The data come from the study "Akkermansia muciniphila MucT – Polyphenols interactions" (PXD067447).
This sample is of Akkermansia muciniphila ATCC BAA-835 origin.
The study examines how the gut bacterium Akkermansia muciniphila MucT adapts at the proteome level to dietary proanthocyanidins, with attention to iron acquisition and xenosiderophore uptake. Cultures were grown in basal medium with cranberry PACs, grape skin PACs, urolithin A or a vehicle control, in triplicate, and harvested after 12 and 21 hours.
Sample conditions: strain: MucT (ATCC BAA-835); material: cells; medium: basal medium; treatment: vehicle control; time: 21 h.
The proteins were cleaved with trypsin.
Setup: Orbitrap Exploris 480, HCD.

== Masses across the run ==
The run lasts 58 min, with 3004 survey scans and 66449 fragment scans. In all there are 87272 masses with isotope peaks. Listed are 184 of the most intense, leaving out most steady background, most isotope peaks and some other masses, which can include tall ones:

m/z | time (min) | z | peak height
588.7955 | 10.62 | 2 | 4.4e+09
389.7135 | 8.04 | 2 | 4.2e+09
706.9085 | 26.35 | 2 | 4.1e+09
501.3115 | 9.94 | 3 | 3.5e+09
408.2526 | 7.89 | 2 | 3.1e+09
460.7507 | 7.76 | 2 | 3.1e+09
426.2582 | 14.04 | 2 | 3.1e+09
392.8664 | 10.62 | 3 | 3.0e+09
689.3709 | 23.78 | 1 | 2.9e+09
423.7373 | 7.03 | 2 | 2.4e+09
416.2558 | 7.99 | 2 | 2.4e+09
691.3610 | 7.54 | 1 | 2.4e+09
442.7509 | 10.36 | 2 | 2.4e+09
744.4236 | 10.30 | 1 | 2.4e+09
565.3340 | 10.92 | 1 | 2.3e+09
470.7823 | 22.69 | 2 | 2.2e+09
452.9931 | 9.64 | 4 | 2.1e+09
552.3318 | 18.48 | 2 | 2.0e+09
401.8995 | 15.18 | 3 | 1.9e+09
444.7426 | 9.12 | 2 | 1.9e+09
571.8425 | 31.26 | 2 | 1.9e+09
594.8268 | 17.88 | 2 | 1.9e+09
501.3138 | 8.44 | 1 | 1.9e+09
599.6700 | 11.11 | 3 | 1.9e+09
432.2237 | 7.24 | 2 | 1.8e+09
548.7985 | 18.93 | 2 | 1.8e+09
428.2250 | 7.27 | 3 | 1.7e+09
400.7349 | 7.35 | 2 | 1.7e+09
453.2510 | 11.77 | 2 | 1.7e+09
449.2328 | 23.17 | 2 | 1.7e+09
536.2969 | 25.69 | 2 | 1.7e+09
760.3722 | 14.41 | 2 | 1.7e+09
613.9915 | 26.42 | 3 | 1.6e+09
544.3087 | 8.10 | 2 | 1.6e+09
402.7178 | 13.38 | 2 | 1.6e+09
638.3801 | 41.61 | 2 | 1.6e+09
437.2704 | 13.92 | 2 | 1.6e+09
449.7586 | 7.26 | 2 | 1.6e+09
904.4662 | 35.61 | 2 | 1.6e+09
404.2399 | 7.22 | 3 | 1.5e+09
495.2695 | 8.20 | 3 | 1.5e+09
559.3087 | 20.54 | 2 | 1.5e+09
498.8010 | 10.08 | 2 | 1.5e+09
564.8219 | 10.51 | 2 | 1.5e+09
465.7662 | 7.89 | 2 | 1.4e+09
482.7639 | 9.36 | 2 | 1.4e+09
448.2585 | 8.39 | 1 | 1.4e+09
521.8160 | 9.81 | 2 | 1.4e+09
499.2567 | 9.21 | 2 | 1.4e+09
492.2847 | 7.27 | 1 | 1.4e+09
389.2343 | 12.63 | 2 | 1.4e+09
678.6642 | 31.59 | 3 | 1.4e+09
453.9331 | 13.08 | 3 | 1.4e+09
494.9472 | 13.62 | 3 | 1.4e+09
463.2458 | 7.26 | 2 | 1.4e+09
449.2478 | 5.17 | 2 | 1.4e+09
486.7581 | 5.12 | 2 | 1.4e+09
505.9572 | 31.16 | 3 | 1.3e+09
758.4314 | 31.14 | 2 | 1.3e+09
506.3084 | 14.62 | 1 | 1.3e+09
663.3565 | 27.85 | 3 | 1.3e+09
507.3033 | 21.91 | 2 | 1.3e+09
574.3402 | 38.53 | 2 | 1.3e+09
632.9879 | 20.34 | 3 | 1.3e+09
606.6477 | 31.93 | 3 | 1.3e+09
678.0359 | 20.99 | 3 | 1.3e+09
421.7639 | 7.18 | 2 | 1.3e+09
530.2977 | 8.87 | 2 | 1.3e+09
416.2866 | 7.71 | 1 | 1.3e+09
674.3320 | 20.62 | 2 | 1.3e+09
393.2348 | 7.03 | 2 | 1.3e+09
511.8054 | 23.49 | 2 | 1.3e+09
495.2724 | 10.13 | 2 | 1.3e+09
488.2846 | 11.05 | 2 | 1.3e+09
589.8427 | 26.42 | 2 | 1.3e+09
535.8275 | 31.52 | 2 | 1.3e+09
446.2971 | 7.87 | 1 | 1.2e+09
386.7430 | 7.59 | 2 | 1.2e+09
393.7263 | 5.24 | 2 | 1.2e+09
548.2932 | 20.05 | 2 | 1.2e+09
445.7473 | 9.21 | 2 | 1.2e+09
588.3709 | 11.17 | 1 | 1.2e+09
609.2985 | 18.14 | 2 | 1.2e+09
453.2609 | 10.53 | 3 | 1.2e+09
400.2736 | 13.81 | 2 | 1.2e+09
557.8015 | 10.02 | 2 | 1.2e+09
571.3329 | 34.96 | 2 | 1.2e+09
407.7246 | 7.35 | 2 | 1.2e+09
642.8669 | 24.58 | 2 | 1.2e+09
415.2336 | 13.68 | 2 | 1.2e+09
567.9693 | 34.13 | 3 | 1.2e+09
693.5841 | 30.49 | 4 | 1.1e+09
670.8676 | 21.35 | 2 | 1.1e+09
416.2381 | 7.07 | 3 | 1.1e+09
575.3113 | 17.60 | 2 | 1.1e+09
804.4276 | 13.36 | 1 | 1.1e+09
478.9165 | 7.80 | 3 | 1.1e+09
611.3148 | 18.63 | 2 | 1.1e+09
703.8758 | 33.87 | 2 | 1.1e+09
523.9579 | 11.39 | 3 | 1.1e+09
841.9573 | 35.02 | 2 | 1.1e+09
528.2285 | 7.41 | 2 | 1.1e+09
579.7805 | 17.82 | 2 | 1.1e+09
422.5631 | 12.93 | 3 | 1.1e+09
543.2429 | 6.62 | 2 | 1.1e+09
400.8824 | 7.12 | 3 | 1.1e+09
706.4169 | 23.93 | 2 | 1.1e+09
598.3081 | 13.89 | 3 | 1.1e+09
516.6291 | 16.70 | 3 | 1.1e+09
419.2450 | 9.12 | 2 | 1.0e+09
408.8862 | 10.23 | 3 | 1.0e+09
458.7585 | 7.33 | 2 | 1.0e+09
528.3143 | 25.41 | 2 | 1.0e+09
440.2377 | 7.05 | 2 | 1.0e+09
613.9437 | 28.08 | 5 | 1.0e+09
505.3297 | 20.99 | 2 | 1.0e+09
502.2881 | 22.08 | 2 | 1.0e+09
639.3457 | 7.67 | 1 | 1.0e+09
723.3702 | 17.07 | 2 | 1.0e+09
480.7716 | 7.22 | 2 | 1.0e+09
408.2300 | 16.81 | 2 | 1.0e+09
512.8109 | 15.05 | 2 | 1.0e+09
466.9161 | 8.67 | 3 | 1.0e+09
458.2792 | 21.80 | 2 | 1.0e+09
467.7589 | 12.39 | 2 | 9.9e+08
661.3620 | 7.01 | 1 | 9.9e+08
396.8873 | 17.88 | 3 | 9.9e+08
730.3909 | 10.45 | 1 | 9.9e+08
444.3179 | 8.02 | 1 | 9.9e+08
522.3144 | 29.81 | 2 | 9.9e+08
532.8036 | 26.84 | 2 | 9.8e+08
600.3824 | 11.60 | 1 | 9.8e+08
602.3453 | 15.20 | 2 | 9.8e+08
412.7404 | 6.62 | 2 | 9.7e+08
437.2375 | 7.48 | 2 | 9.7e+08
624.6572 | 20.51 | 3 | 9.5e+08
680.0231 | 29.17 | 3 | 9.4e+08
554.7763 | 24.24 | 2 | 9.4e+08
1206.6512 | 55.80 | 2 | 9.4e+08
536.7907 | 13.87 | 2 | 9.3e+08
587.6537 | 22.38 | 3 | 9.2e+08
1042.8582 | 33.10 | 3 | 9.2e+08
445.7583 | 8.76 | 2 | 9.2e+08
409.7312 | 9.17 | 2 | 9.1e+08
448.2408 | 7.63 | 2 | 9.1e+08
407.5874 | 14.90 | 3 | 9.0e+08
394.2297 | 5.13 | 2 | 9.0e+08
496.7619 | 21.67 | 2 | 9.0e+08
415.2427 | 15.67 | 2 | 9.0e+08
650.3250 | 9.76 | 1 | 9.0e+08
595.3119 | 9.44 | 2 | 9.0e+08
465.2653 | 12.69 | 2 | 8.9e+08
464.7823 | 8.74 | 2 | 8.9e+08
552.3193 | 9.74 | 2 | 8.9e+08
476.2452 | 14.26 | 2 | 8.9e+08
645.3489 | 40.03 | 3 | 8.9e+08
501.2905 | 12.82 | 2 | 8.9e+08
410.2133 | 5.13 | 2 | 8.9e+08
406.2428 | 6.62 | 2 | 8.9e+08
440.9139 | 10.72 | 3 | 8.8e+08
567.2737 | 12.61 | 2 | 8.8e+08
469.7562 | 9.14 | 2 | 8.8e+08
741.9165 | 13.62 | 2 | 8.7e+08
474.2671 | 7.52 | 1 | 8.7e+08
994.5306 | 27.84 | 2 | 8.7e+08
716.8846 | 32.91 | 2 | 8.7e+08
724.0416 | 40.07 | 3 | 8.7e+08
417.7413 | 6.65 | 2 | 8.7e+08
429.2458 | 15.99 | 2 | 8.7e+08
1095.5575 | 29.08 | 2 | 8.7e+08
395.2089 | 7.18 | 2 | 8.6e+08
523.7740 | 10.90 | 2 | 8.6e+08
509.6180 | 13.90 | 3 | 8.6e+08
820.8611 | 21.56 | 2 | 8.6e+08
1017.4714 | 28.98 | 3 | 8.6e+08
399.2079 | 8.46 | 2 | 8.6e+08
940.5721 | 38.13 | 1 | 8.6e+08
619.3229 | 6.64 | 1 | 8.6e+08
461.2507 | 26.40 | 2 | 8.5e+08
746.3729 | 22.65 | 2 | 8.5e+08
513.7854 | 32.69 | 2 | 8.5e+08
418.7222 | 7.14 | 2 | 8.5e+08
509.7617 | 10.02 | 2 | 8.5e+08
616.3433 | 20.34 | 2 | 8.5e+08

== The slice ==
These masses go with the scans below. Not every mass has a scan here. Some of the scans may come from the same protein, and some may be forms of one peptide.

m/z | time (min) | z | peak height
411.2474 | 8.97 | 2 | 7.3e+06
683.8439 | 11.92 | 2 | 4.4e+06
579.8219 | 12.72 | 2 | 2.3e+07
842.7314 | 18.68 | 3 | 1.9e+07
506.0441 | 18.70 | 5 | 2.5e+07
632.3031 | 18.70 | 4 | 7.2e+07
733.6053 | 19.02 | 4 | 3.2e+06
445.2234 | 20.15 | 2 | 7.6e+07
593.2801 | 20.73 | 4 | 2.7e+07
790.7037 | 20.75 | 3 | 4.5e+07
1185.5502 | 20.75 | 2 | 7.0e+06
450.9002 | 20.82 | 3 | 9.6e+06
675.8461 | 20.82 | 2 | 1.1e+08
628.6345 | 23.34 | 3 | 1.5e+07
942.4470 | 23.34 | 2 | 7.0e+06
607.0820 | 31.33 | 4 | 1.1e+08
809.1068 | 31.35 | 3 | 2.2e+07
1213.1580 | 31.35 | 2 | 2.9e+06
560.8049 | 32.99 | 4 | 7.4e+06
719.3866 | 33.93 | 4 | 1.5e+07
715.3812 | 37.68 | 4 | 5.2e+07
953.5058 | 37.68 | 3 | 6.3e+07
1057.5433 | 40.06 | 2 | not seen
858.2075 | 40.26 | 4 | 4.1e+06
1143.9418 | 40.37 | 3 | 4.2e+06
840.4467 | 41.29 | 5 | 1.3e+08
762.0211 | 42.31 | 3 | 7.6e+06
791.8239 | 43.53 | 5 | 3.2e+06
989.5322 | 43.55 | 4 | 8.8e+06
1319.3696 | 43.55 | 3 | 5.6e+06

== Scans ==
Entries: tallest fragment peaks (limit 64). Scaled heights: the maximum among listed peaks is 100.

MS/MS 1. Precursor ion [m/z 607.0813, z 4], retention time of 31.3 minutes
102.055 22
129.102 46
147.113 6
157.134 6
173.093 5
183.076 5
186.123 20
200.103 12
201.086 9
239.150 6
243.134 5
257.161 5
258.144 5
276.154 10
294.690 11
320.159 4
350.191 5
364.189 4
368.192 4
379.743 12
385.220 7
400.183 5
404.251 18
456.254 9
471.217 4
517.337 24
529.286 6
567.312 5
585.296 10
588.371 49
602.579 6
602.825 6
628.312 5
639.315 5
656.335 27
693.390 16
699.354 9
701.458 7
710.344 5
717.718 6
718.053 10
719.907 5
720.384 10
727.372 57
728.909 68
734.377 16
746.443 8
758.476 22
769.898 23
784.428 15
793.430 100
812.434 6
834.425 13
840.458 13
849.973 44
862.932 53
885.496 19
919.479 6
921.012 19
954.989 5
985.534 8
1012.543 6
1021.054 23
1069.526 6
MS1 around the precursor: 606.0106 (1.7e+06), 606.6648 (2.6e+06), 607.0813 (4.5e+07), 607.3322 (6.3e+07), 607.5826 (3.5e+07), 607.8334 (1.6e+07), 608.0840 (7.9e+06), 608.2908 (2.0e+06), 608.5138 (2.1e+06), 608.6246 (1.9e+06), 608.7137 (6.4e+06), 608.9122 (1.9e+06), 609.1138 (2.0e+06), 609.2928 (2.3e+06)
Labelled peaks: 147.113 y1+ | 276.154 y2+ | 404.251 y3+ | 517.337 y4+ | 588.371 y5+ | 294.690 y5++ | 701.458 y6+ | 758.476 y7+ | 379.743 y7++ | 693.390 y13++ | 728.909 y14++ | 793.430 y15++ | 529.286 y15+++ | 849.973 y16++ | 885.496 y17++ | 921.012 y18++ | 985.534 y19++ | 1021.054 y20++ | 186.123 b2+ | 257.161 b3+ | 385.220 b4+ | 456.254 b5+ | 585.296 b6+ | 656.335 b7+ | 727.372 b8+ | 364.189 b8++ | 840.458 b9+ | 734.377 b15++ | 769.898 b16++ | 834.425 b17++ | 862.932 b18++ | 919.479 b19++ | 954.989 b20++ | 129.102 y1-H2O+ | 258.144 y2-H2O+ | 719.907 y14-H2O++ | 720.384 y14-NH3++ | 784.428 y15-H2O++ | 1012.543 y20-NH3++ | 239.150 b3-H2O+ | 368.192 b4-NH3+ | 639.315 b7-NH3+ | 320.159 b7-NH3++ | 710.344 b8-NH3+ | 602.579 precursor-H2O++++ | 602.825 precursor-NH3++++ | 173.093 internal AE-CO | 183.076 internal AE-H2O | 200.103 internal AQ | 201.086 internal AE | 243.134 internal LE | 400.183 internal AQAE | 102.055 imm E
Best hit: GKAQAEAALEAARAEAEGLALKEK (almost certain, 99%)
From: Band 7 protein (Amuc_1175, B2URB5)

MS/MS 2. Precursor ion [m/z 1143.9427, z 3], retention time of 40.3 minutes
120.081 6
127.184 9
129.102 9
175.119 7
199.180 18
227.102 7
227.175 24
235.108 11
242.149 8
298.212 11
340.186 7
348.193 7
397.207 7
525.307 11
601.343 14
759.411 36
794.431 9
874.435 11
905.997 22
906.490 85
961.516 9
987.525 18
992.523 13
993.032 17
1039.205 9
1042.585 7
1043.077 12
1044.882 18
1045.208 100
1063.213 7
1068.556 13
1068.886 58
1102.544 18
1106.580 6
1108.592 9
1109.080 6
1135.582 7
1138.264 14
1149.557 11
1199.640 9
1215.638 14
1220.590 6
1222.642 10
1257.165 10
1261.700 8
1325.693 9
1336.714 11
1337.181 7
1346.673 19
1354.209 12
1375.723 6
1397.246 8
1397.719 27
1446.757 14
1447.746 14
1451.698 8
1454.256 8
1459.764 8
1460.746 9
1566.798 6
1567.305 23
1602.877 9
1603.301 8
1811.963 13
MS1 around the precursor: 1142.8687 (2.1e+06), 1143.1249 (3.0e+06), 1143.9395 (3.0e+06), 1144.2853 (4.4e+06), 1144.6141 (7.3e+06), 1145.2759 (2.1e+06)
Labelled peaks: 175.119 y1+ | 601.343 y5+ | 759.411 y7+ | 874.435 y8+ | 987.525 y9+ | 1102.544 y10+ | 1215.638 y11+ | 1346.673 y12+ | 1459.764 y13+ | 794.431 y14++ | 992.523 y18++ | 1566.798 y29++ | 1068.556 y30+++ | 227.175 b2+ | 298.212 b3+ | 1446.757 b14+ | 1042.585 b20++ | 199.180 a2+ | 1138.264 precursor-NH3+++ | 340.186 internal PEI | 397.207 internal PAID | 993.032 y18++ iso1
Best hit: IIAPEISGHDATLQPAIDKIMIDLDGTPNKSR (highly likely, 90%)
From: Enolase (eno, A0AAX0WI26)

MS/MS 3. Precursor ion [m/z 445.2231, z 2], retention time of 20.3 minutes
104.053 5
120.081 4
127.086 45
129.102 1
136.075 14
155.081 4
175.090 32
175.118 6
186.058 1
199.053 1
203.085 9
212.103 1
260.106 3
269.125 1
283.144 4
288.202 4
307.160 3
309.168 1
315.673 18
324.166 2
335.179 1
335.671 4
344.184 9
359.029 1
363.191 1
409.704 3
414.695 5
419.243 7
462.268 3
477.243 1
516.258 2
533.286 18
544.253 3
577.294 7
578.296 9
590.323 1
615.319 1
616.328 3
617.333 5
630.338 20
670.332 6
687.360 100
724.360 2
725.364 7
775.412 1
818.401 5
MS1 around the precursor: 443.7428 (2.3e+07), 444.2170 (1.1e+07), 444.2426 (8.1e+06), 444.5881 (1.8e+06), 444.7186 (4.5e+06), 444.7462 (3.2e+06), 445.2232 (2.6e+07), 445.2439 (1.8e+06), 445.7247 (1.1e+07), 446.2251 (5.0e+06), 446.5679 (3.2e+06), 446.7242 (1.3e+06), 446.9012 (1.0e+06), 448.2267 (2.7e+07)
Labelled peaks: 175.118 y1+ | 288.202 y2+ | 419.243 y3+ | 533.286 y4+ | 630.338 y5+ | 315.673 y5++ | 687.360 y6+ | 344.184 y6++ | 818.401 y7+ | 409.704 y7++ | 203.085 b2+ | 260.106 b3+ | 516.258 y4-NH3+ | 307.160 y5-NH3++ | 670.332 y6-NH3+ | 335.671 y6-NH3++ | 175.090 a2+ | 127.086 internal GP-CO | 155.081 internal GP | 212.103 internal PN | 269.125 internal GPN | 104.053 imm M
Best hit: AMGPNMLR (almost certain, 99%)
From: Band 7 protein (Amuc_1175, B2URB5)

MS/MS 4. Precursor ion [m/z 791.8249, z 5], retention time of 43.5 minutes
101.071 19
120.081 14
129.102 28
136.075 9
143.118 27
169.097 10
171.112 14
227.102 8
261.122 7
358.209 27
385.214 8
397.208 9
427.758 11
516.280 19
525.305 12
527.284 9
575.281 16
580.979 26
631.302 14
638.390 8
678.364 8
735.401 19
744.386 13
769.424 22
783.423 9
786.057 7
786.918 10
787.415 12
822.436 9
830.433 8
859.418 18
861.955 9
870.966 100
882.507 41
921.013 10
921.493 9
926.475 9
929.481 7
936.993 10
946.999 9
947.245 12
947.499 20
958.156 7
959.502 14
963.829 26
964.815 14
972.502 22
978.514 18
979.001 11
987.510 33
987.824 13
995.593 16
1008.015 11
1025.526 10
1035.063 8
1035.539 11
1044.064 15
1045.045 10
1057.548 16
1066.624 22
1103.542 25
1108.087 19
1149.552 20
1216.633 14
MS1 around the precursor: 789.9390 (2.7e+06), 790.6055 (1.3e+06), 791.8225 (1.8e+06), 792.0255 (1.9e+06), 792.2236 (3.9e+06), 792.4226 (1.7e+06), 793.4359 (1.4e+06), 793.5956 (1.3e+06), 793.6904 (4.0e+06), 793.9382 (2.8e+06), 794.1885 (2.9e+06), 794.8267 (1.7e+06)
Labelled peaks: 358.209 y3+ | 516.280 y5+ | 631.302 y6+ | 744.386 y7+ | 859.418 y8+ | 972.502 y9+ | 1103.542 y10+ | 1216.633 y11+ | 786.918 y14++ | 822.436 y15++ | 870.966 y16++ | 580.979 y16+++ | 963.829 y27+++ | 171.112 b2+ | 527.284 b5+ | 769.424 b7+ | 385.214 b7++ | 882.507 b8+ | 995.593 b9+ | 1066.624 b10+ | 936.993 b18++ | 987.510 b19++ | 1044.064 b20++ | 1108.087 b21++ | 129.102 y1-H2O+ | 861.955 y16-H2O++ | 926.475 y17-NH3++ | 525.305 b10-NH3++ | 978.514 b19-H2O++ | 979.001 b19-NH3++ | 1035.063 b20-H2O++ | 1035.539 b20-NH3++ | 143.118 a2+ | 169.097 internal AP | 227.102 internal PE | 397.208 internal PAID | 638.390 internal PAIDKI | 101.071 imm Q | 787.415 y14++ iso1
Best hit: AVENINKIIAPEISGHDATLQPAIDKIMIDLDGTPNK (almost certain, 99%)
From: Enolase (eno, A0AAX0WI26)

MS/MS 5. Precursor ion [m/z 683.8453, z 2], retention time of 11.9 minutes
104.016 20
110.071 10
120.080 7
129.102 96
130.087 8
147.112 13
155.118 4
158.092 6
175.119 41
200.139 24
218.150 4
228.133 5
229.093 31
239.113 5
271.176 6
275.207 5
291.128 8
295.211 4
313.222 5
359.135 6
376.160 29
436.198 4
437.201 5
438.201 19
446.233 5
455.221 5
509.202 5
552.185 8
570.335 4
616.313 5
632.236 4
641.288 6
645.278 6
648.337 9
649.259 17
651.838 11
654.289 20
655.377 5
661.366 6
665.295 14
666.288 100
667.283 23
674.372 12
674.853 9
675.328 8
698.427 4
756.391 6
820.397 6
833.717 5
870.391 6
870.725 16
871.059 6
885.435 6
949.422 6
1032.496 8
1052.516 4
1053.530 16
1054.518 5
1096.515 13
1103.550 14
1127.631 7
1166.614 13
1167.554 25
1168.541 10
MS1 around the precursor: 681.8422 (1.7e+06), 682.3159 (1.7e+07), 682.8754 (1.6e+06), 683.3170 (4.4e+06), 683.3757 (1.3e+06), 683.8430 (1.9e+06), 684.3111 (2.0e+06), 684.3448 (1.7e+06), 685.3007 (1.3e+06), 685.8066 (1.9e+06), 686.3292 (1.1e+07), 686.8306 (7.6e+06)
Labelled peaks: 147.112 y1+ | 218.150 y2+ | 446.233 y4+ | 820.397 y7+ | 949.422 y8+ | 1096.515 y9+ | 1167.554 y10+ | 648.337 y11++ | 200.139 b2+ | 271.176 b3+ | 129.102 y1-H2O+ | 130.087 y1-NH3+ | 885.435 y8-CH4SO+ | 1103.550 y10-CH4SO+ | 651.838 precursor-CH4SO++ | 675.328 precursor-NH3++ | 120.080 imm F
Best hit: AKAFENM[+15.9949]LNNAK (almost certain, 99%)
From: Band 7 protein (Amuc_1175, B2URB5)

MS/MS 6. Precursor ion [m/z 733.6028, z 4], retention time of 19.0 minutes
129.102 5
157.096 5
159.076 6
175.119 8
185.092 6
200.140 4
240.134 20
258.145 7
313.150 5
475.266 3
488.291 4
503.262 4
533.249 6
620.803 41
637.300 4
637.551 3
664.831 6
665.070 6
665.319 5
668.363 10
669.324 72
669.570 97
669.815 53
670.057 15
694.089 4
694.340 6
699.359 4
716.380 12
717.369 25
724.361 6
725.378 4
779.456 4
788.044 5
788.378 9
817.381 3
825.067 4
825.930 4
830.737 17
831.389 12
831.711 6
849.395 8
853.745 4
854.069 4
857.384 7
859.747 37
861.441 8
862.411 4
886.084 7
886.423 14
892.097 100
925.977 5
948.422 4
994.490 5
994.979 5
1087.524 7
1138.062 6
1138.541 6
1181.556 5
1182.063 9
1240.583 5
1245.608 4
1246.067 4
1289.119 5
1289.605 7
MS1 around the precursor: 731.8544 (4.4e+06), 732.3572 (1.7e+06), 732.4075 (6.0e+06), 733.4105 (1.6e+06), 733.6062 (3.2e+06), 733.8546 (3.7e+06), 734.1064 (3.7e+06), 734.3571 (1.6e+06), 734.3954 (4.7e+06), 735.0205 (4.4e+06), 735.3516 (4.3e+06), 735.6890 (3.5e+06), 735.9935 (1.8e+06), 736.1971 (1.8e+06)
Labelled peaks: 779.456 y7+ | 668.363 y12++ | 825.930 y14++ | 861.441 y15++ | 925.977 y16++ | 994.490 y17++ | 1087.524 y19++ | 1138.062 y20++ | 1181.556 y21++ | 788.044 y21+++ | 1245.608 y23++ | 830.737 y23+++ | 1289.119 y24++ | 859.747 y24+++ | 892.097 y25+++ | 669.324 y25++++ | 694.089 y26++++ | 159.076 b2+ | 258.145 b3+ | 129.102 y1-H2O+ | 724.361 y13-NH3++ | 240.134 b3-H2O+ | 1246.067 b24-NH3++ | 313.150 internal PSGA | 669.570 y25++++ iso1 | 669.815 y25++++ iso2 | 694.340 y26++++ iso1 | 788.378 y21+++ iso1 | 1182.063 y21++ iso1
Best hit: ASVPSGASTGEHEAWELRDGDAKRYGGK (highly likely, 90%)
From: Enolase (eno, A0AAX0WI26)

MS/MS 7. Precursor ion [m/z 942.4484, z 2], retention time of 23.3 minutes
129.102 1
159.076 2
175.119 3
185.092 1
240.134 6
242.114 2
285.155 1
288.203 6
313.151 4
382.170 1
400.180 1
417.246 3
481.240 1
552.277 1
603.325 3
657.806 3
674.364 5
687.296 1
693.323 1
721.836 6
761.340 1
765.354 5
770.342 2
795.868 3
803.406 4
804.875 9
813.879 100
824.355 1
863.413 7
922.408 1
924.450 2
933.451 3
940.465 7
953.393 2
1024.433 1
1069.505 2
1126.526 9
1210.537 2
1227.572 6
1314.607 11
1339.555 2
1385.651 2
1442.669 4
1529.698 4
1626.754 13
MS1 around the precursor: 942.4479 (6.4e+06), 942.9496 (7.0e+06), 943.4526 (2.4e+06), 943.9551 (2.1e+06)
Compared with scan 6, this peptide measures about 1047.50 Da lighter. Recurring here: scan 6's b2+. Moved by the same mass, divided by the ion's charge: that scan's y21++ to 657.806 (y11++ here), y24++ to 765.354 (y14++ here).
Labelled peaks: 175.119 y1+ | 288.203 y2+ | 417.246 y3+ | 603.325 y4+ | 674.364 y5+ | 803.406 y6+ | 940.465 y7+ | 1069.505 y8+ | 1126.526 y9+ | 1227.572 y10+ | 1314.607 y11+ | 657.806 y11++ | 1385.651 y12+ | 693.323 y12++ | 1442.669 y13+ | 721.836 y13++ | 1529.698 y14+ | 765.354 y14++ | 1626.754 y15+ | 813.879 y15++ | 863.413 y16++ | 159.076 b2+ | 1210.537 b13+ | 804.875 y15-H2O++ | 240.134 b3-H2O+ | 481.240 b6-H2O+ | 552.277 b7-H2O+ | 933.451 precursor-H2O++ | 185.092 internal PS | 242.114 internal PSG | 313.151 internal PSGA | 400.180 internal PSGAS
Best hit: ASVPSGASTGEHEAWELR (almost certain, 99%)
From: Enolase (eno, A0AAX0WI26)

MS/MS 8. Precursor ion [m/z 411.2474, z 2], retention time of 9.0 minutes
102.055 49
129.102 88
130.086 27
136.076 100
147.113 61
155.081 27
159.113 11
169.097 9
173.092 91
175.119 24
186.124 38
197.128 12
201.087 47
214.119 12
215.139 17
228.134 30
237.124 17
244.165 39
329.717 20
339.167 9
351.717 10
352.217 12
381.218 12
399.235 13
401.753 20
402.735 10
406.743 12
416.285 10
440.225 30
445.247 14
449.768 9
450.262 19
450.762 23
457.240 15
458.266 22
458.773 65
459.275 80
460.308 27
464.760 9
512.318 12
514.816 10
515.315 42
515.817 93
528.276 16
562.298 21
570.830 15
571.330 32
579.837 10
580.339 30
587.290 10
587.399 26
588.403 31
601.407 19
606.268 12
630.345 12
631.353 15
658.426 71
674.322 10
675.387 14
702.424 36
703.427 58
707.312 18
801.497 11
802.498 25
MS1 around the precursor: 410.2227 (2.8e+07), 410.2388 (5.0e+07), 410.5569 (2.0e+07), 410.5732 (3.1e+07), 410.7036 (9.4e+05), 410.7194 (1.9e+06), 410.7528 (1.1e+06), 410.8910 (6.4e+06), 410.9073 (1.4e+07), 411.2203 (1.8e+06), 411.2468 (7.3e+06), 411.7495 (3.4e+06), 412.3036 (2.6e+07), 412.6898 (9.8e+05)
Labelled peaks: 147.113 y1+ | 416.285 y4+ | 601.407 y6+ | 658.426 y7+ | 329.717 y7++ | 562.298 b6+ | 675.387 b7+ | 129.102 y1-H2O+ | 130.086 y1-NH3+ | 402.735 precursor-NH3++ | 136.076 imm Y
Best hit: YGGKGVLK (almost certain, 99%)
From: Enolase (eno, A0AAX0WI26)

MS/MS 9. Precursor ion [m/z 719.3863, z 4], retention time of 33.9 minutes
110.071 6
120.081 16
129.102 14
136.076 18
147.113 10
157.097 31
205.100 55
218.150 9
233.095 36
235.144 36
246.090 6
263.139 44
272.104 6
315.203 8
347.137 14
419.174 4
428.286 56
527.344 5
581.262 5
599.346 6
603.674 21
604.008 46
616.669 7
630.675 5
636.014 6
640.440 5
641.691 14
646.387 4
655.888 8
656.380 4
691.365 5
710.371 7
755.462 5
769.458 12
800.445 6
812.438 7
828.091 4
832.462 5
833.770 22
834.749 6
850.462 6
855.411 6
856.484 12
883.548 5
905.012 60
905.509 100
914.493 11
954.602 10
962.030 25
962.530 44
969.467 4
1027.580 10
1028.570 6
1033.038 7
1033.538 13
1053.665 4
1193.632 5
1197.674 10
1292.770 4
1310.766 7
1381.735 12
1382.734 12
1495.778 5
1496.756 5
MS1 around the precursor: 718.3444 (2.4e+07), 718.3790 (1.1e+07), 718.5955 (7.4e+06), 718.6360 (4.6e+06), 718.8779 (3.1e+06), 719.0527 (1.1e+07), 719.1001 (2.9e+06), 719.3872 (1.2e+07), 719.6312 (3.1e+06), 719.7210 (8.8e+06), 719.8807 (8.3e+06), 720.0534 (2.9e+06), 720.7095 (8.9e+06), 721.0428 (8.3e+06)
Labelled peaks: 147.113 y1+ | 218.150 y2+ | 315.203 y3+ | 800.445 y7+ | 914.493 y8+ | 1027.580 y9+ | 1197.674 y11+ | 599.346 y11++ | 1310.766 y12+ | 655.888 y12++ | 833.770 y24+++ | 263.139 b2+ | 129.102 y1-H2O+ | 235.144 a2+ | 136.076 imm Y
Best hit: VYLPSGKDAEGNM[+15.9949]SVLGILNLDKEPAK (highly likely, 90%)
From: Band 7 protein (Amuc_1175, B2URB5)

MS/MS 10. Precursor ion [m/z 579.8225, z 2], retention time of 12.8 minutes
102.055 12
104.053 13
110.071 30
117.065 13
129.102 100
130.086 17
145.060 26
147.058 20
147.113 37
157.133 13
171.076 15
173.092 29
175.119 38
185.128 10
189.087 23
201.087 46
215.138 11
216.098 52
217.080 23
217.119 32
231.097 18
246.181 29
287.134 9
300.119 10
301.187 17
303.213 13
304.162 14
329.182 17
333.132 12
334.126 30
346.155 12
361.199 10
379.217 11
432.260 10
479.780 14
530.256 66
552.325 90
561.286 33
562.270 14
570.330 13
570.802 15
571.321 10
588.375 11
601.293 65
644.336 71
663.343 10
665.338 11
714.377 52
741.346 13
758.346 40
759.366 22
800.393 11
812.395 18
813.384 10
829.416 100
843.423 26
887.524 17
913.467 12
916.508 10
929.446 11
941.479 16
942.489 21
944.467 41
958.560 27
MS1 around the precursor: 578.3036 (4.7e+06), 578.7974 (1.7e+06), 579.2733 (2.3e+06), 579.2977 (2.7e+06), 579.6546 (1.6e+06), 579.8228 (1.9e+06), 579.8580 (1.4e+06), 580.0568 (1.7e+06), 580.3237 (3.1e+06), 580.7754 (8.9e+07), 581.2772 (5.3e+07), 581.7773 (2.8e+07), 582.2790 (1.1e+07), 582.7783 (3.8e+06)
Labelled peaks: 147.113 y1+ | 588.375 y5+ | 887.524 y8+ | 958.560 y9+ | 479.780 y9++ | 201.087 b2+ | 129.102 y1-H2O+ | 130.086 y1-NH3+ | 173.092 a2+ | 102.055 imm E
Best hit: AEAEGLALKEK (highly likely, 90%)
From: Band 7 protein (Amuc_1175, B2URB5)
Apparently also in the isolation window: SETELAPEER, charge 2, m/z 580.78; its peaks: 175.119 y1+ | 217.080 b2+ | 304.162 y2+ | 530.256 y4+ | 601.293 y5+ | 714.377 y6+ | 843.423 y7+ | 944.467 y8+

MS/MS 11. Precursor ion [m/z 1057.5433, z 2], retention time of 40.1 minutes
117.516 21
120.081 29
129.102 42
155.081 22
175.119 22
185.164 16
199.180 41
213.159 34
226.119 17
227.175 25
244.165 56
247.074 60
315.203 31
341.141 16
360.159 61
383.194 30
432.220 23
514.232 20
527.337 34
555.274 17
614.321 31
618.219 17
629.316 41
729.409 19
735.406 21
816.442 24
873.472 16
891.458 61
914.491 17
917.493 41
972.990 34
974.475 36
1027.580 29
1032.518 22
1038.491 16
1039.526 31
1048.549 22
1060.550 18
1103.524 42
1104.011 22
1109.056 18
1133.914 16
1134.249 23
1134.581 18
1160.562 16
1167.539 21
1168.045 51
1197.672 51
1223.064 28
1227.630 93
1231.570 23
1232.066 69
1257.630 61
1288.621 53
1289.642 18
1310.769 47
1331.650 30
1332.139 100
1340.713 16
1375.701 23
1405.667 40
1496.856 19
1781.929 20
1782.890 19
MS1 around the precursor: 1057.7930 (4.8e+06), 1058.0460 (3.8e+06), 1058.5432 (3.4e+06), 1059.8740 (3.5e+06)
Compared with scan 9, this peptide measures about 760.44 Da lighter. Recurring here: that scan's y3+, y8+, y9+ and y12+.
Labelled peaks: 315.203 y3+ | 914.491 y8+ | 1027.580 y9+ | 1310.769 y12+ | 1496.856 y14+ | 618.219 b6+ | 129.102 y1-H2O+ | 1048.549 precursor-H2O++
Best hit: DAEGNMSVLGILNLDKEPAK (highly likely, 90%)
From: Band 7 protein (Amuc_1175, B2URB5)
Apparently also in the isolation window: MDLFSLQEEEAREGFEPGADTSAMPLAAR, charge 3, m/z 1056.82; its peaks: 175.119 y1+ | 247.074 b2+ | 360.159 b3+ | 729.409 y7+ | 816.442 y8+ | 917.493 y9+ | 1032.518 y10+ | 1257.630 y13+

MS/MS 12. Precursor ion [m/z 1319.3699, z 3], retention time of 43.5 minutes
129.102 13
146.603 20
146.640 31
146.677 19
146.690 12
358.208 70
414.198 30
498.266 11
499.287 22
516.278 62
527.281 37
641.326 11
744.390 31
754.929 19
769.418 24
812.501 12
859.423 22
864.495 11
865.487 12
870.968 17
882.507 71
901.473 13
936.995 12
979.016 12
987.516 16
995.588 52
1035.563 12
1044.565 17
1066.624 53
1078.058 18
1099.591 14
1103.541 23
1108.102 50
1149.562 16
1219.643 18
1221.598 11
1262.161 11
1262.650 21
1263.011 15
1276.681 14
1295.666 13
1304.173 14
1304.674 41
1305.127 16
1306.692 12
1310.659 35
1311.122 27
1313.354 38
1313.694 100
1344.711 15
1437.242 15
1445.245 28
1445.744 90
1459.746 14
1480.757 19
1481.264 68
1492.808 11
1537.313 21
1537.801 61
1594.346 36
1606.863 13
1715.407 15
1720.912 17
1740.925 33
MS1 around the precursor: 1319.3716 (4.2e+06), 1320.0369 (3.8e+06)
Labelled peaks: 358.208 y3+ | 516.278 y5+ | 744.390 y7+ | 859.423 y8+ | 1103.541 y10+ | 1344.711 y12+ | 1459.746 y13+ | 1740.925 y16+ | 870.968 y16++ | 1445.245 y27++ | 1480.757 y28++ | 1537.313 y29++ | 414.198 b4+ | 527.281 b5+ | 641.326 b6+ | 769.418 b7+ | 882.507 b8+ | 995.588 b9+ | 1066.624 b10+ | 901.473 b17++ | 936.995 b18++ | 987.516 b19++ | 1108.102 b21++ | 129.102 y1-H2O+ | 498.266 y5-H2O+ | 864.495 b8-H2O+ | 865.487 b8-NH3+ | 979.016 b19-NH3++ | 1035.563 b20-NH3++ | 1099.591 b21-NH3++ | 499.287 a5+ | 1313.354 precursor-NH3+++ | 1313.694 precursor-NH3+++ iso1 | 1445.744 y27++ iso1 | 1481.264 y28++ iso1
Best hit: AVENINKIIAPEISGHDATLQPAIDKIMIDLDGTPNK via the M+1 peak (more likely than not, 75%); alternatively AVENINKIIAPEISGHDATLQ[+0.9840]PAIDKIMIDLDGTPNK (less likely, 10%)
From: Enolase (eno, A0AAX0WI26)

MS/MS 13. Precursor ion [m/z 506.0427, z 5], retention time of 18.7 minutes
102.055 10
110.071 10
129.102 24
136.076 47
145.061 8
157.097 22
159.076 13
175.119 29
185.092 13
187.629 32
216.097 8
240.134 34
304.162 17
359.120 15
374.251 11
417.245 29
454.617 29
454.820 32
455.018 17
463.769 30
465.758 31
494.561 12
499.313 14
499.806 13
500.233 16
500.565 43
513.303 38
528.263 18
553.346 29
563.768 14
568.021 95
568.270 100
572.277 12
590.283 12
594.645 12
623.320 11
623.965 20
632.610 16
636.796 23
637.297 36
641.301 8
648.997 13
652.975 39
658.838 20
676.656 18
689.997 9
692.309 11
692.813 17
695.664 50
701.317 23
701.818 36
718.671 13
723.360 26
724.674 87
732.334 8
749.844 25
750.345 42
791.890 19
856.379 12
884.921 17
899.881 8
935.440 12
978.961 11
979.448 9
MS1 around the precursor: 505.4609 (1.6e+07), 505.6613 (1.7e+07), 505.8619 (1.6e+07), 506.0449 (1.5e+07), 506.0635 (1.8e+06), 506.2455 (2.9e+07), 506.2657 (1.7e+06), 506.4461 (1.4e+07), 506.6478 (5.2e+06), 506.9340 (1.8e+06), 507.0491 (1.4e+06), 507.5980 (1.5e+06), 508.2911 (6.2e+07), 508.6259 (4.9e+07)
Compared with scan 6, the neutral mass is about 405.20 Da lighter. Shared peaks include scan 6's b2+. Shifted by that mass, divided by the ion's charge: scan 6's y7+ to 374.251 (y3+ here), y12++ to 465.758 (y8++ here), y14++ to 623.320 (y10++ here), y15++ to 658.838 (y11++ here), y16++ to 723.360 (y12++ here).
Labelled peaks: 175.119 y1+ | 374.251 y3+ | 187.629 y3++ | 465.758 y8++ | 623.320 y10++ | 658.838 y11++ | 723.360 y12++ | 791.890 y13++ | 528.263 y13+++ | 884.921 y15++ | 590.283 y15+++ | 935.440 y16++ | 623.965 y16+++ | 978.961 y17++ | 652.975 y17+++ | 676.656 y18+++ | 695.664 y19+++ | 724.674 y20+++ | 454.617 y21^5 | 159.076 b2+ | 240.134 b3-H2O+ | 216.097 internal SGA | 359.120 internal DGDA | 102.055 imm E | 110.071 imm H | 454.820 y21^5 iso1 | 455.018 y21^5 iso2
Best hit: ASVPSGASTGEHEAWELRDGDAKR (highly likely, 90%)
From: Enolase (eno, A0AAX0WI26)

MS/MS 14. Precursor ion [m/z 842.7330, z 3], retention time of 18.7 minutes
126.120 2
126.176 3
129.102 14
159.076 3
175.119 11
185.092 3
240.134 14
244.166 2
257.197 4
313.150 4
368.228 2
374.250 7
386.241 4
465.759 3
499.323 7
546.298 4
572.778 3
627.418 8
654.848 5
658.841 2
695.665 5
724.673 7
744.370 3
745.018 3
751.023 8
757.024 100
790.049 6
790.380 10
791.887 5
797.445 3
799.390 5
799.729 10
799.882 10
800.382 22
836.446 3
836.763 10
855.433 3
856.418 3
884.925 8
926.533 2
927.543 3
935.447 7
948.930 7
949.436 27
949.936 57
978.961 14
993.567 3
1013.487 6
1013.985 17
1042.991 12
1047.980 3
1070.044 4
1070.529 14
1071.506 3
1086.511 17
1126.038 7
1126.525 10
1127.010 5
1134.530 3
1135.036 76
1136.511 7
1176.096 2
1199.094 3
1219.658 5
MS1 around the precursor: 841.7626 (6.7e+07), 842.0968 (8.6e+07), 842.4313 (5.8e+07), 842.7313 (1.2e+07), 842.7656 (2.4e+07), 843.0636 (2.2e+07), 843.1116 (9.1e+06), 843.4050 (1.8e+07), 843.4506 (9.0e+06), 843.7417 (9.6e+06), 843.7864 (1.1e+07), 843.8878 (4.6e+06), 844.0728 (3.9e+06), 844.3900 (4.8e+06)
The same neutral mass as scan 13, at another charge and at about the same time. Shared peaks include that scan's y1+, y3+, y8++, y11++, y13++, y15++, y16++ and y17++.
Labelled peaks: 175.119 y1+ | 374.250 y3+ | 546.298 y5+ | 465.759 y8++ | 658.841 y11++ | 791.887 y13++ | 856.418 y14++ | 884.925 y15++ | 935.447 y16++ | 978.961 y17++ | 1042.991 y19++ | 1086.511 y20++ | 1135.036 y21++ | 757.024 y21+++ | 790.049 y22+++ | 159.076 b2+ | 1126.038 y21-H2O++ | 1126.525 y21-NH3++ | 240.134 b3-H2O+ | 313.150 internal PSGA | 790.380 y22+++ iso1
Best hit: ASVPSGASTGEHEAWELRDGDAKR (highly likely, 90%)
From: Enolase (eno, A0AAX0WI26)
Apparently also in the isolation window: KKEIKPSDVPEEERDYYLER, charge 3, m/z 841.76; its peaks: 257.197 b2+ | 386.241 b3+ | 499.323 b4+ | 627.418 b5+ | 926.533 b8+

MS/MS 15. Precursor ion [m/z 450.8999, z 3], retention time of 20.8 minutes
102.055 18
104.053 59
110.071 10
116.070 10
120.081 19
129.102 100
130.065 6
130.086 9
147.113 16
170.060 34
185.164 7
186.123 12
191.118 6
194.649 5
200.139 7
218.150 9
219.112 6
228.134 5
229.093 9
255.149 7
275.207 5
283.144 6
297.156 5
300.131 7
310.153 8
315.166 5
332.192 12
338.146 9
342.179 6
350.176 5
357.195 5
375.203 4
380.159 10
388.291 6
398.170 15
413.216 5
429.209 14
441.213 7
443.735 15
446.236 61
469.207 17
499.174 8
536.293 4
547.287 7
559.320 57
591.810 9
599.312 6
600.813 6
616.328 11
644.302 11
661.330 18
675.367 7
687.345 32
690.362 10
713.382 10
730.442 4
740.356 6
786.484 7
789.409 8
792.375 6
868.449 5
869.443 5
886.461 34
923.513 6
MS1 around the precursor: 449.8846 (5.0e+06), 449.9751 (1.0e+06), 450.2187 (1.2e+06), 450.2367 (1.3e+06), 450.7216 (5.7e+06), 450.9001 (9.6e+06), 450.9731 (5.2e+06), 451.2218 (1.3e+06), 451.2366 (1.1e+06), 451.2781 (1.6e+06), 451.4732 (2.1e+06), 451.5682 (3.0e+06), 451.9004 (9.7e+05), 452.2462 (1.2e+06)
Against scan 5, the neutral mass is about 16.00 Da lighter. The peaks in common include that scan's b2+, y1+, y2+ and y4+.
Labelled peaks: 147.113 y1+ | 218.150 y2+ | 332.192 y3+ | 446.236 y4+ | 559.320 y5+ | 690.362 y6+ | 200.139 b2+ | 547.287 b5+ | 661.330 b6+ | 792.375 b7+ | 129.102 y1-H2O+ | 130.086 y1-NH3+ | 315.166 y3-NH3+ | 429.209 y4-NH3+ | 644.302 b6-NH3+ | 300.131 internal NNA | 342.179 internal LNN | 413.216 internal LNNA | 102.055 imm E | 104.053 imm M | 120.081 imm F
Best hit: AKAFENMLNNAK (almost certain, 99%)
From: Band 7 protein (Amuc_1175, B2URB5)

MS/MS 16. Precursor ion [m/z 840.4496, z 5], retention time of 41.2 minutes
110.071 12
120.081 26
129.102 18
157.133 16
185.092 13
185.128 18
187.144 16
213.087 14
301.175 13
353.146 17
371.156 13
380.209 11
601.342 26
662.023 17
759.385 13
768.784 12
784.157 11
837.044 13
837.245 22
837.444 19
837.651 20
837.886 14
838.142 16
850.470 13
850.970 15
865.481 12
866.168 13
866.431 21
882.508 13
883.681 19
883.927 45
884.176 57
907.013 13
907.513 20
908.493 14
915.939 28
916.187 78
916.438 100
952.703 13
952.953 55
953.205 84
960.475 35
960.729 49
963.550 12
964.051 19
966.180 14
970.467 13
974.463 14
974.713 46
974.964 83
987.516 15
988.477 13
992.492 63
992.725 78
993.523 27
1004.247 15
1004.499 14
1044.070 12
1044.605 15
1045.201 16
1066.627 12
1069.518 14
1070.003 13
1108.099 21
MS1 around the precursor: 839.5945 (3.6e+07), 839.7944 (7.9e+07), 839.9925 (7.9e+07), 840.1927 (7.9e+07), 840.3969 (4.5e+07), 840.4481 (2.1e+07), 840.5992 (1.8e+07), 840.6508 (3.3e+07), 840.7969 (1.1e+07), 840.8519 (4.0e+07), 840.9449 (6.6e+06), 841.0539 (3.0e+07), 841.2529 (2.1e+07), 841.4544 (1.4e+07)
Compared with scan 4, the neutral mass is about 243.12 Da heavier. Shared peaks include scan 4's b8+, b10+, b20++ and b21++. Shifted by that mass, divided by the ion's charge: scan 4's y3+ to 601.342 (y5+ here), y7+ to 987.516 (y9+ here), y14++ to 908.493 (y16++ here), y16+++ to 662.023 (y18+++ here).
Labelled peaks: 601.342 y5+ | 301.175 y5++ | 380.209 y7++ | 987.516 y9+ | 908.493 y16++ | 662.023 y18+++ | 882.508 b8+ | 1066.627 b10+ | 1044.070 b20++ | 1108.099 b21++ | 865.481 b8-NH3+ | 837.044 precursor-NH3^5 | 110.071 imm H | 837.245 precursor-NH3^5 iso1 | 837.444 precursor-NH3^5 iso2 | 837.651 precursor-NH3^5 iso3
Best hit: AVENINKIIAPEISGHDATLQPAIDKIMIDLDGTPNKSR (about even, 60%); alternatively anything else (about even, 40%)
From: Enolase (eno, A0AAX0WI26), if the peptide is right

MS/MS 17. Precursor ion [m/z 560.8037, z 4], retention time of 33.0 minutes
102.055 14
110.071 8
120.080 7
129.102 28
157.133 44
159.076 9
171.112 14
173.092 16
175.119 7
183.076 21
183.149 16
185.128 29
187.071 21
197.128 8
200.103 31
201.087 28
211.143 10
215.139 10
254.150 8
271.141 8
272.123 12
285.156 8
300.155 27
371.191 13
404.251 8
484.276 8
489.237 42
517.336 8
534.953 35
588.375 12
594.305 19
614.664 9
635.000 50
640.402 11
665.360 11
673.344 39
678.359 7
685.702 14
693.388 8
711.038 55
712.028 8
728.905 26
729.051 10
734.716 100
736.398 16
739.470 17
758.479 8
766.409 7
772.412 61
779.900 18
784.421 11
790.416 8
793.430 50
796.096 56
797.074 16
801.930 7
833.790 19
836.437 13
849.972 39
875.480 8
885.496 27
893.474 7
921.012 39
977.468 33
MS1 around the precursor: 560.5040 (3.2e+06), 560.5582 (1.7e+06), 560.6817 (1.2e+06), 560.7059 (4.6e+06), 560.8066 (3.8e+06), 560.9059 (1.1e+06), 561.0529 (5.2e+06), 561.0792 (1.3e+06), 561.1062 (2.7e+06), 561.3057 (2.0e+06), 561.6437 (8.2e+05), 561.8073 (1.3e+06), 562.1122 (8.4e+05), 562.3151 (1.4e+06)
Against scan 1, the neutral mass is about 185.11 Da lighter. The peaks in common include that scan's y5+, y7+, y13++, y14++, y15++, y16++, y17++ and y18++. Moved by the same mass: that scan's b4+ to 200.103 (b2+ here), b5+ to 271.141 (b3+ here).
Labelled peaks: 404.251 y3+ | 517.336 y4+ | 588.375 y5+ | 758.479 y7+ | 693.388 y13++ | 728.905 y14++ | 793.430 y15++ | 849.972 y16++ | 885.496 y17++ | 921.012 y18++ | 200.103 b2+ | 271.141 b3+ | 129.102 y1-H2O+ | 784.421 y15-H2O++ | 183.076 b2-NH3+ | 272.123 internal AEA | 300.155 internal EGL | 371.191 internal AEGL | 102.055 imm E
Best hit: AQAEAALEAARAEAEGLALKEK (almost certain, 99%)
From: Band 7 protein (Amuc_1175, B2URB5)
Apparently also in the isolation window: IGKLEVVITVPLPSDYPDRK, charge 4, m/z 560.57; its peaks: 171.112 b2+ | 640.402 b6+ | 678.359 y5+ | 739.470 b7+ | 977.468 y8+

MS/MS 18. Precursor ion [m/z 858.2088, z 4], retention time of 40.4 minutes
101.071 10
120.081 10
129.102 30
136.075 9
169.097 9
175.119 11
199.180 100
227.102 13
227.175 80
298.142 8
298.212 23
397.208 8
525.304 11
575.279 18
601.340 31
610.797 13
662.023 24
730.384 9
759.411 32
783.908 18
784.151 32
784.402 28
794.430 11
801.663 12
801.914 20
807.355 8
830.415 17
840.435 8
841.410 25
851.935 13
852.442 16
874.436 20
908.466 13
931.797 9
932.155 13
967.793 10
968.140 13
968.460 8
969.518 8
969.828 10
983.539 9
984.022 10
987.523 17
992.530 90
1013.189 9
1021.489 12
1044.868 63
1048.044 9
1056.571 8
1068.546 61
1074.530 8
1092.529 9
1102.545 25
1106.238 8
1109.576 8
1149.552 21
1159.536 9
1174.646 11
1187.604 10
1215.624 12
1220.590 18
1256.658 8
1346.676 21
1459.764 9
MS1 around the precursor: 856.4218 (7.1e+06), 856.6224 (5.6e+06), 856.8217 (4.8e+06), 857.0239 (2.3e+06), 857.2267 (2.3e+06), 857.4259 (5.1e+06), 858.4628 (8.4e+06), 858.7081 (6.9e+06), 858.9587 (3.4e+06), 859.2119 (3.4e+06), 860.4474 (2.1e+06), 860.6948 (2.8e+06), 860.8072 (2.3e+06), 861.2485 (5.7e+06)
The same neutral mass as scan 2, in a different charge state and at about the same time. The peaks in common include scan 2's y9+, y10+, y11+, y12+, y13+, y14++, y18++ and y30+++.
Labelled peaks: 175.119 y1+ | 601.340 y5+ | 759.411 y7+ | 874.436 y8+ | 987.523 y9+ | 1102.545 y10+ | 1215.624 y11+ | 1346.676 y12+ | 1459.764 y13+ | 730.384 y13++ | 794.430 y14++ | 851.935 y15++ | 992.530 y18++ | 662.023 y18+++ | 1056.571 y19++ | 1256.658 y23++ | 931.797 y26+++ | 969.518 y27+++ | 1044.868 y29+++ | 783.908 y29++++ | 1068.546 y30+++ | 801.663 y30++++ | 1106.238 y31+++ | 227.175 b2+ | 298.212 b3+ | 983.539 y18-H2O++ | 984.022 y18-NH3++ | 1048.044 y19-NH3++ | 1187.604 b12-H2O+ | 199.180 a2+ | 169.097 internal AP | 227.102 internal PE | 298.142 internal APE | 397.208 internal PAID | 525.304 internal PAIDK | 101.071 imm Q | 801.914 y30++++ iso1 | 852.442 y15++ iso1
Best hit: IIAPEISGHDATLQPAIDKIMIDLDGTPNKSR (almost certain, 99%)
From: Enolase (eno, A0AAX0WI26)

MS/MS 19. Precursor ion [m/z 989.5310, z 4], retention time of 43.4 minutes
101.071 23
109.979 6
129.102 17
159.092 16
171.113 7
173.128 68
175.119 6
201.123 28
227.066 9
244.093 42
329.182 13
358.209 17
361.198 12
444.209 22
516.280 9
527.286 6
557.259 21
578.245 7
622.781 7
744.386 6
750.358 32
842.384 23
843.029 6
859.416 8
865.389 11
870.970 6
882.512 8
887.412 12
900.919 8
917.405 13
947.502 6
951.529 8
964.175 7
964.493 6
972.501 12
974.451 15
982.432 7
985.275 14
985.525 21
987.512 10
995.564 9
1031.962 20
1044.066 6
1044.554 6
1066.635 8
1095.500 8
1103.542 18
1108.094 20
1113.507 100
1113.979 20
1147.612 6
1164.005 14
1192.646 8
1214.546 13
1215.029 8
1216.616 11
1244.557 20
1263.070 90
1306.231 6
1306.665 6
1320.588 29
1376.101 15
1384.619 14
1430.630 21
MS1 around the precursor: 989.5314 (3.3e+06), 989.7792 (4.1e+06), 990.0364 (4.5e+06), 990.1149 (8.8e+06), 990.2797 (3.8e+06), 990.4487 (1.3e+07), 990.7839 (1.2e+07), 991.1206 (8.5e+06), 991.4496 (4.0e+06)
The same neutral mass as scan 4, in a different charge state and at about the same time. Recurring here: that scan's y3+, y5+, y7+, y8+, y9+, y10+, y11+ and y16++.
Labelled peaks: 358.209 y3+ | 516.280 y5+ | 744.386 y7+ | 859.416 y8+ | 972.501 y9+ | 1103.542 y10+ | 1216.616 y11+ | 870.970 y16++ | 171.113 b2+ | 527.286 b5+ | 882.512 b8+ | 1066.635 b10+ | 987.512 b19++ | 1044.066 b20++ | 1108.094 b21++ | 951.529 b27+++ | 129.102 y1-H2O+ | 842.384 y8-NH3+ | 1147.612 b22-H2O++ | 985.275 precursor-NH3++++ | 101.071 imm Q | 985.525 precursor-NH3++++ iso1
Best hit: AVENINKIIAPEISGHDATLQPAIDKIMIDLDGTPNK (highly likely, 90%)
From: Enolase (eno, A0AAX0WI26)

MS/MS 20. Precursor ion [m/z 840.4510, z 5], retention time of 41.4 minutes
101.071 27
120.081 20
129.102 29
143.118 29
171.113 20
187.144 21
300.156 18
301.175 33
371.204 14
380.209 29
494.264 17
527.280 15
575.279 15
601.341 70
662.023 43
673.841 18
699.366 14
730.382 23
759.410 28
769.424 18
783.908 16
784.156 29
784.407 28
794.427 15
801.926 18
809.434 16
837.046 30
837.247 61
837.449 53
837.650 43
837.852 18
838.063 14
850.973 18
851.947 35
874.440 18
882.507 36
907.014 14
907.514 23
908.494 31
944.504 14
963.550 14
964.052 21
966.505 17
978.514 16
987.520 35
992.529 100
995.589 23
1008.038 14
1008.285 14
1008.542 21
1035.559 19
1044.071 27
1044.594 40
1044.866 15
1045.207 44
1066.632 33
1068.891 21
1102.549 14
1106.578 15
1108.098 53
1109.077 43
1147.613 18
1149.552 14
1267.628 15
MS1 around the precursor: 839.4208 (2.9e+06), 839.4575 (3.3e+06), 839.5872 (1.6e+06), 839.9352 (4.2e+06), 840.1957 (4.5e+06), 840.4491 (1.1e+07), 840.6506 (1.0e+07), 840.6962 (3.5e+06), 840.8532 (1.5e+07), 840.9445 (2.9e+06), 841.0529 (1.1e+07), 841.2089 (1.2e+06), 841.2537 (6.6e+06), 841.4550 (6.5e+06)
Relative to scan 19, this peptide measures about 243.12 Da heavier. Shared peaks include scan 19's b2+, b5+, b8+, b10+, b20++ and b21++. Moved by the same mass, divided by the ion's charge: scan 19's y3+ to 601.341 (y5+ here), y5+ to 759.410 (y7+ here), y7+ to 987.520 (y9+ here), y8+ to 1102.549 (y10+ here), y16++ to 992.529 (y18++ here).
Labelled peaks: 601.341 y5+ | 301.175 y5++ | 759.410 y7+ | 380.209 y7++ | 874.440 y8+ | 987.520 y9+ | 494.264 y9++ | 1102.549 y10+ | 673.841 y12++ | 730.382 y13++ | 794.427 y14++ | 851.947 y15++ | 908.494 y16++ | 992.529 y18++ | 662.023 y18+++ | 1044.866 y29+++ | 171.113 b2+ | 300.156 b3+ | 527.280 b5+ | 769.424 b7+ | 882.507 b8+ | 995.589 b9+ | 1066.632 b10+ | 1044.071 b20++ | 1108.098 b21++ | 371.204 y7-H2O++ | 978.514 b19-H2O++ | 1035.559 b20-NH3++ | 1147.613 b22-H2O++ | 143.118 a2+ | 837.046 precursor-NH3^5 | 101.071 imm Q | 837.247 precursor-NH3^5 iso1 | 837.449 precursor-NH3^5 iso2 | 837.650 precursor-NH3^5 iso3 | 1045.207 y29+++ iso1
Best hit: AVENINKIIAPEISGHDATLQPAIDKIMIDLDGTPNKSR (almost certain, 99%)
From: Enolase (eno, A0AAX0WI26)

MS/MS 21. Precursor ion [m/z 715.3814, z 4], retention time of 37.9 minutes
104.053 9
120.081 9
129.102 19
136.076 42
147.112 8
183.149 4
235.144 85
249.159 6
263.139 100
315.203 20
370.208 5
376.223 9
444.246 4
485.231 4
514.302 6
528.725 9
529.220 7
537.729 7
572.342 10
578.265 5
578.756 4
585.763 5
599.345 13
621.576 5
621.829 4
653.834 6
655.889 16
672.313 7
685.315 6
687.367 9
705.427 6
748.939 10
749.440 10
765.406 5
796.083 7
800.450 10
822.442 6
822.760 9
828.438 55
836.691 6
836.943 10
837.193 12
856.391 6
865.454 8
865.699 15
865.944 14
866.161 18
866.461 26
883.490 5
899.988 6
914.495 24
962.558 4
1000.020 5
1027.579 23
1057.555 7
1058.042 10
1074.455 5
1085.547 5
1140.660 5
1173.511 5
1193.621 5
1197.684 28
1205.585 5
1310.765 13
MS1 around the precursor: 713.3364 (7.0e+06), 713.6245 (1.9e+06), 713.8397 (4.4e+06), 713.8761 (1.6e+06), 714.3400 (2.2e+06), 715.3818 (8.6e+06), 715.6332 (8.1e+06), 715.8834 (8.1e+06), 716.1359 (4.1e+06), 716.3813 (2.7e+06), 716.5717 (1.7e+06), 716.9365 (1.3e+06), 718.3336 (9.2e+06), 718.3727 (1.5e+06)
Compared with scan 9, this peptide measures about 16.02 Da lighter. Shared peaks include that scan's y3+, y7+, y8+, y9+, y11+, y11++, y12+ and y12++. Shifted by that mass, divided by the ion's charge: scan 9's y24+++ to 828.438.
Labelled peaks: 147.112 y1+ | 315.203 y3+ | 444.246 y4+ | 572.342 y5+ | 687.367 y6+ | 800.450 y7+ | 914.495 y8+ | 1027.579 y9+ | 1140.660 y10+ | 1197.684 y11+ | 599.345 y11++ | 1310.765 y12+ | 655.889 y12++ | 705.427 y13++ | 748.939 y14++ | 899.988 y17++ | 1000.020 y19++ | 1057.555 y20++ | 1193.621 y23++ | 796.083 y23+++ | 828.438 y24+++ | 621.576 y24++++ | 263.139 b2+ | 376.223 b3+ | 129.102 y1-H2O+ | 235.144 a2+ | 370.208 internal PSGK | 104.053 imm M | 136.076 imm Y | 621.829 y24++++ iso1 | 749.440 y14++ iso1
Best hit: VYLPSGKDAEGNMSVLGILNLDKEPAK (almost certain, 99%)
From: Band 7 protein (Amuc_1175, B2URB5)

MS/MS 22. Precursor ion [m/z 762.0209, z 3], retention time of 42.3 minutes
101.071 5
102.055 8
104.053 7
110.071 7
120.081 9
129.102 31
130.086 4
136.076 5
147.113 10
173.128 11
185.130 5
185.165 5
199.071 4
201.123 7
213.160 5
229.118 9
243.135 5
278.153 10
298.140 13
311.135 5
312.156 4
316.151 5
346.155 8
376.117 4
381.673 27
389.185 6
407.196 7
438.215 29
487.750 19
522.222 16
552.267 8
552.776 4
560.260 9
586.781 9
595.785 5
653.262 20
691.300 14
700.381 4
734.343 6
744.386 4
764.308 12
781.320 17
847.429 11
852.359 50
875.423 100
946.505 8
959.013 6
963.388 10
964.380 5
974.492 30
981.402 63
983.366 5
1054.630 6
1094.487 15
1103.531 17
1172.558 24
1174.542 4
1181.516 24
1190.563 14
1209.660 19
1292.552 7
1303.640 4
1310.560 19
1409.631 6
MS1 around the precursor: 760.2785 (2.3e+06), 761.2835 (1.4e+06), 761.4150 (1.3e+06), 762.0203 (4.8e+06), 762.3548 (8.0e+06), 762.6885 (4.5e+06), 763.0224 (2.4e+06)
Labelled peaks: nothing assigned
Best hit: unknown

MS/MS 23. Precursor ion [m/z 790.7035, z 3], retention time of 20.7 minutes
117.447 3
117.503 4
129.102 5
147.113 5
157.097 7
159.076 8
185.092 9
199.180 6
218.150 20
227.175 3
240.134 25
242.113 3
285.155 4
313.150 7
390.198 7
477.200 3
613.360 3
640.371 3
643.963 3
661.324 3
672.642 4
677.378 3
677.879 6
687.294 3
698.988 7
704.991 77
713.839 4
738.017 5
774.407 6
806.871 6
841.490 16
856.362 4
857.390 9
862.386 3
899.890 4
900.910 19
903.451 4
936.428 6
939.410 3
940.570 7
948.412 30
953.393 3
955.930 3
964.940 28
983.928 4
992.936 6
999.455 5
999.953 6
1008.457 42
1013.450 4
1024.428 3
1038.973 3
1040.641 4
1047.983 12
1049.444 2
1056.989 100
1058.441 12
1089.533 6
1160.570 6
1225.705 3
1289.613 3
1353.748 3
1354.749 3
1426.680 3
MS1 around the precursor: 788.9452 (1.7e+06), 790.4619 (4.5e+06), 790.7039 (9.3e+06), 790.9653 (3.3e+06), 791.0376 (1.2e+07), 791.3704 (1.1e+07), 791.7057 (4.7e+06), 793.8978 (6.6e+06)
Relative to scan 13, this peptide measures about 156.09 Da lighter. The peaks in common include scan 13's b2+. Moved by the same mass, divided by the ion's charge: that scan's y13++ to 713.839 (y12++ here), y15++ to 806.871 (y14++ here), y16++ to 857.390 (y15++ here), y17++ to 900.910 (y16++ here).
Labelled peaks: 147.113 y1+ | 218.150 y2+ | 390.198 y4+ | 661.324 y6+ | 774.407 y7+ | 903.451 y8+ | 1089.533 y9+ | 1160.570 y10+ | 1289.613 y11+ | 1426.680 y12+ | 713.839 y12++ | 806.871 y14++ | 857.390 y15++ | 900.910 y16++ | 936.428 y17++ | 964.940 y18++ | 1008.457 y19++ | 1056.989 y20++ | 704.991 y20+++ | 738.017 y21+++ | 159.076 b2+ | 129.102 y1-H2O+ | 955.930 y18-H2O++ | 999.455 y19-H2O++ | 1047.983 y20-H2O++ | 240.134 b3-H2O+ | 157.097 internal PS-CO | 185.092 internal PS | 242.113 internal PSG | 313.150 internal PSGA | 999.953 y19-H2O++ iso1
Best hit: ASVPSGASTGEHEAWELRDGDAK (almost certain, 99%)
From: Enolase (eno, A0AAX0WI26)

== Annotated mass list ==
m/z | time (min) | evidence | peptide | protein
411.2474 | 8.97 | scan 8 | YGGKGVLK | eno
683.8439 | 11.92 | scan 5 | AKAFENM[+15.9949]LNNAK | Band 7 protein (B2URB5)
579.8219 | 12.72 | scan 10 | AEAEGLALKEK | Band 7 protein (B2URB5)
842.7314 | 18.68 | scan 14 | ASVPSGASTGEHEAWELRDGDAKR | eno
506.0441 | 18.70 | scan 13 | ASVPSGASTGEHEAWELRDGDAKR | eno
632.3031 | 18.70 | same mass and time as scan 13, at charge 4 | ASVPSGASTGEHEAWELRDGDAKR | eno
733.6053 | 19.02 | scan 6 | ASVPSGASTGEHEAWELRDGDAKRYGGK | eno
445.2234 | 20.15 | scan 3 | AMGPNMLR | Band 7 protein (B2URB5)
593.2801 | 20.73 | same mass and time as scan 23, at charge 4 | ASVPSGASTGEHEAWELRDGDAK | eno
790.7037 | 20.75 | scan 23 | ASVPSGASTGEHEAWELRDGDAK | eno
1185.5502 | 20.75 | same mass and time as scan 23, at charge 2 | ASVPSGASTGEHEAWELRDGDAK | eno
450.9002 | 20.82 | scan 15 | AKAFENMLNNAK | Band 7 protein (B2URB5)
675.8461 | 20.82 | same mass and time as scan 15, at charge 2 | AKAFENMLNNAK | Band 7 protein (B2URB5)
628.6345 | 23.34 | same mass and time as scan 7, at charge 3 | ASVPSGASTGEHEAWELR | eno
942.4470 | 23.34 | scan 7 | ASVPSGASTGEHEAWELR | eno
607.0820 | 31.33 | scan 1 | GKAQAEAALEAARAEAEGLALKEK | Band 7 protein (B2URB5)
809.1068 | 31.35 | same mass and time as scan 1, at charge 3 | GKAQAEAALEAARAEAEGLALKEK | Band 7 protein (B2URB5)
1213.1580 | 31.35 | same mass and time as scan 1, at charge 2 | GKAQAEAALEAARAEAEGLALKEK | Band 7 protein (B2URB5)
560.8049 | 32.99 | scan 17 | AQAEAALEAARAEAEGLALKEK | Band 7 protein (B2URB5)
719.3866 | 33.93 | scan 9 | VYLPSGKDAEGNM[+15.9949]SVLGILNLDKEPAK | Band 7 protein (B2URB5)
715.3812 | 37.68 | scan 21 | VYLPSGKDAEGNMSVLGILNLDKEPAK | Band 7 protein (B2URB5)
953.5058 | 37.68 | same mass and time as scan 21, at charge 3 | VYLPSGKDAEGNMSVLGILNLDKEPAK | Band 7 protein (B2URB5)
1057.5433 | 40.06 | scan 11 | DAEGNMSVLGILNLDKEPAK | Band 7 protein (B2URB5)
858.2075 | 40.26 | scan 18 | IIAPEISGHDATLQPAIDKIMIDLDGTPNKSR | eno
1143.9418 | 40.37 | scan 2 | IIAPEISGHDATLQPAIDKIMIDLDGTPNKSR | eno
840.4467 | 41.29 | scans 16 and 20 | AVENINKIIAPEISGHDATLQPAIDKIMIDLDGTPNKSR | eno
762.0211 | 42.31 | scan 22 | unlabelled | -
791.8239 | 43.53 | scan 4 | AVENINKIIAPEISGHDATLQPAIDKIMIDLDGTPNK | eno
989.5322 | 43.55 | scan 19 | AVENINKIIAPEISGHDATLQPAIDKIMIDLDGTPNK | eno
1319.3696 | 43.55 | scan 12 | AVENINKIIAPEISGHDATLQPAIDKIMIDLDGTPNK via the M+1 peak (uncertain) | eno

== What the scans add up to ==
- Scans 1, 3, 5, 9, 10, 11, 15, 17 and 21: 7 peptides of Band 7 protein (Amuc_1175, B2URB5). These scans cover residues 280-350 of its 350 residues.
- Scans 2, 4, 6, 7, 8, 12, 13, 14, 18, 19, 20 and 23: 8 peptides of Enolase (eno, A0AAX0WI26). These scans cover residues 37-107 of its 429 residues. Scan 16 may belong here too.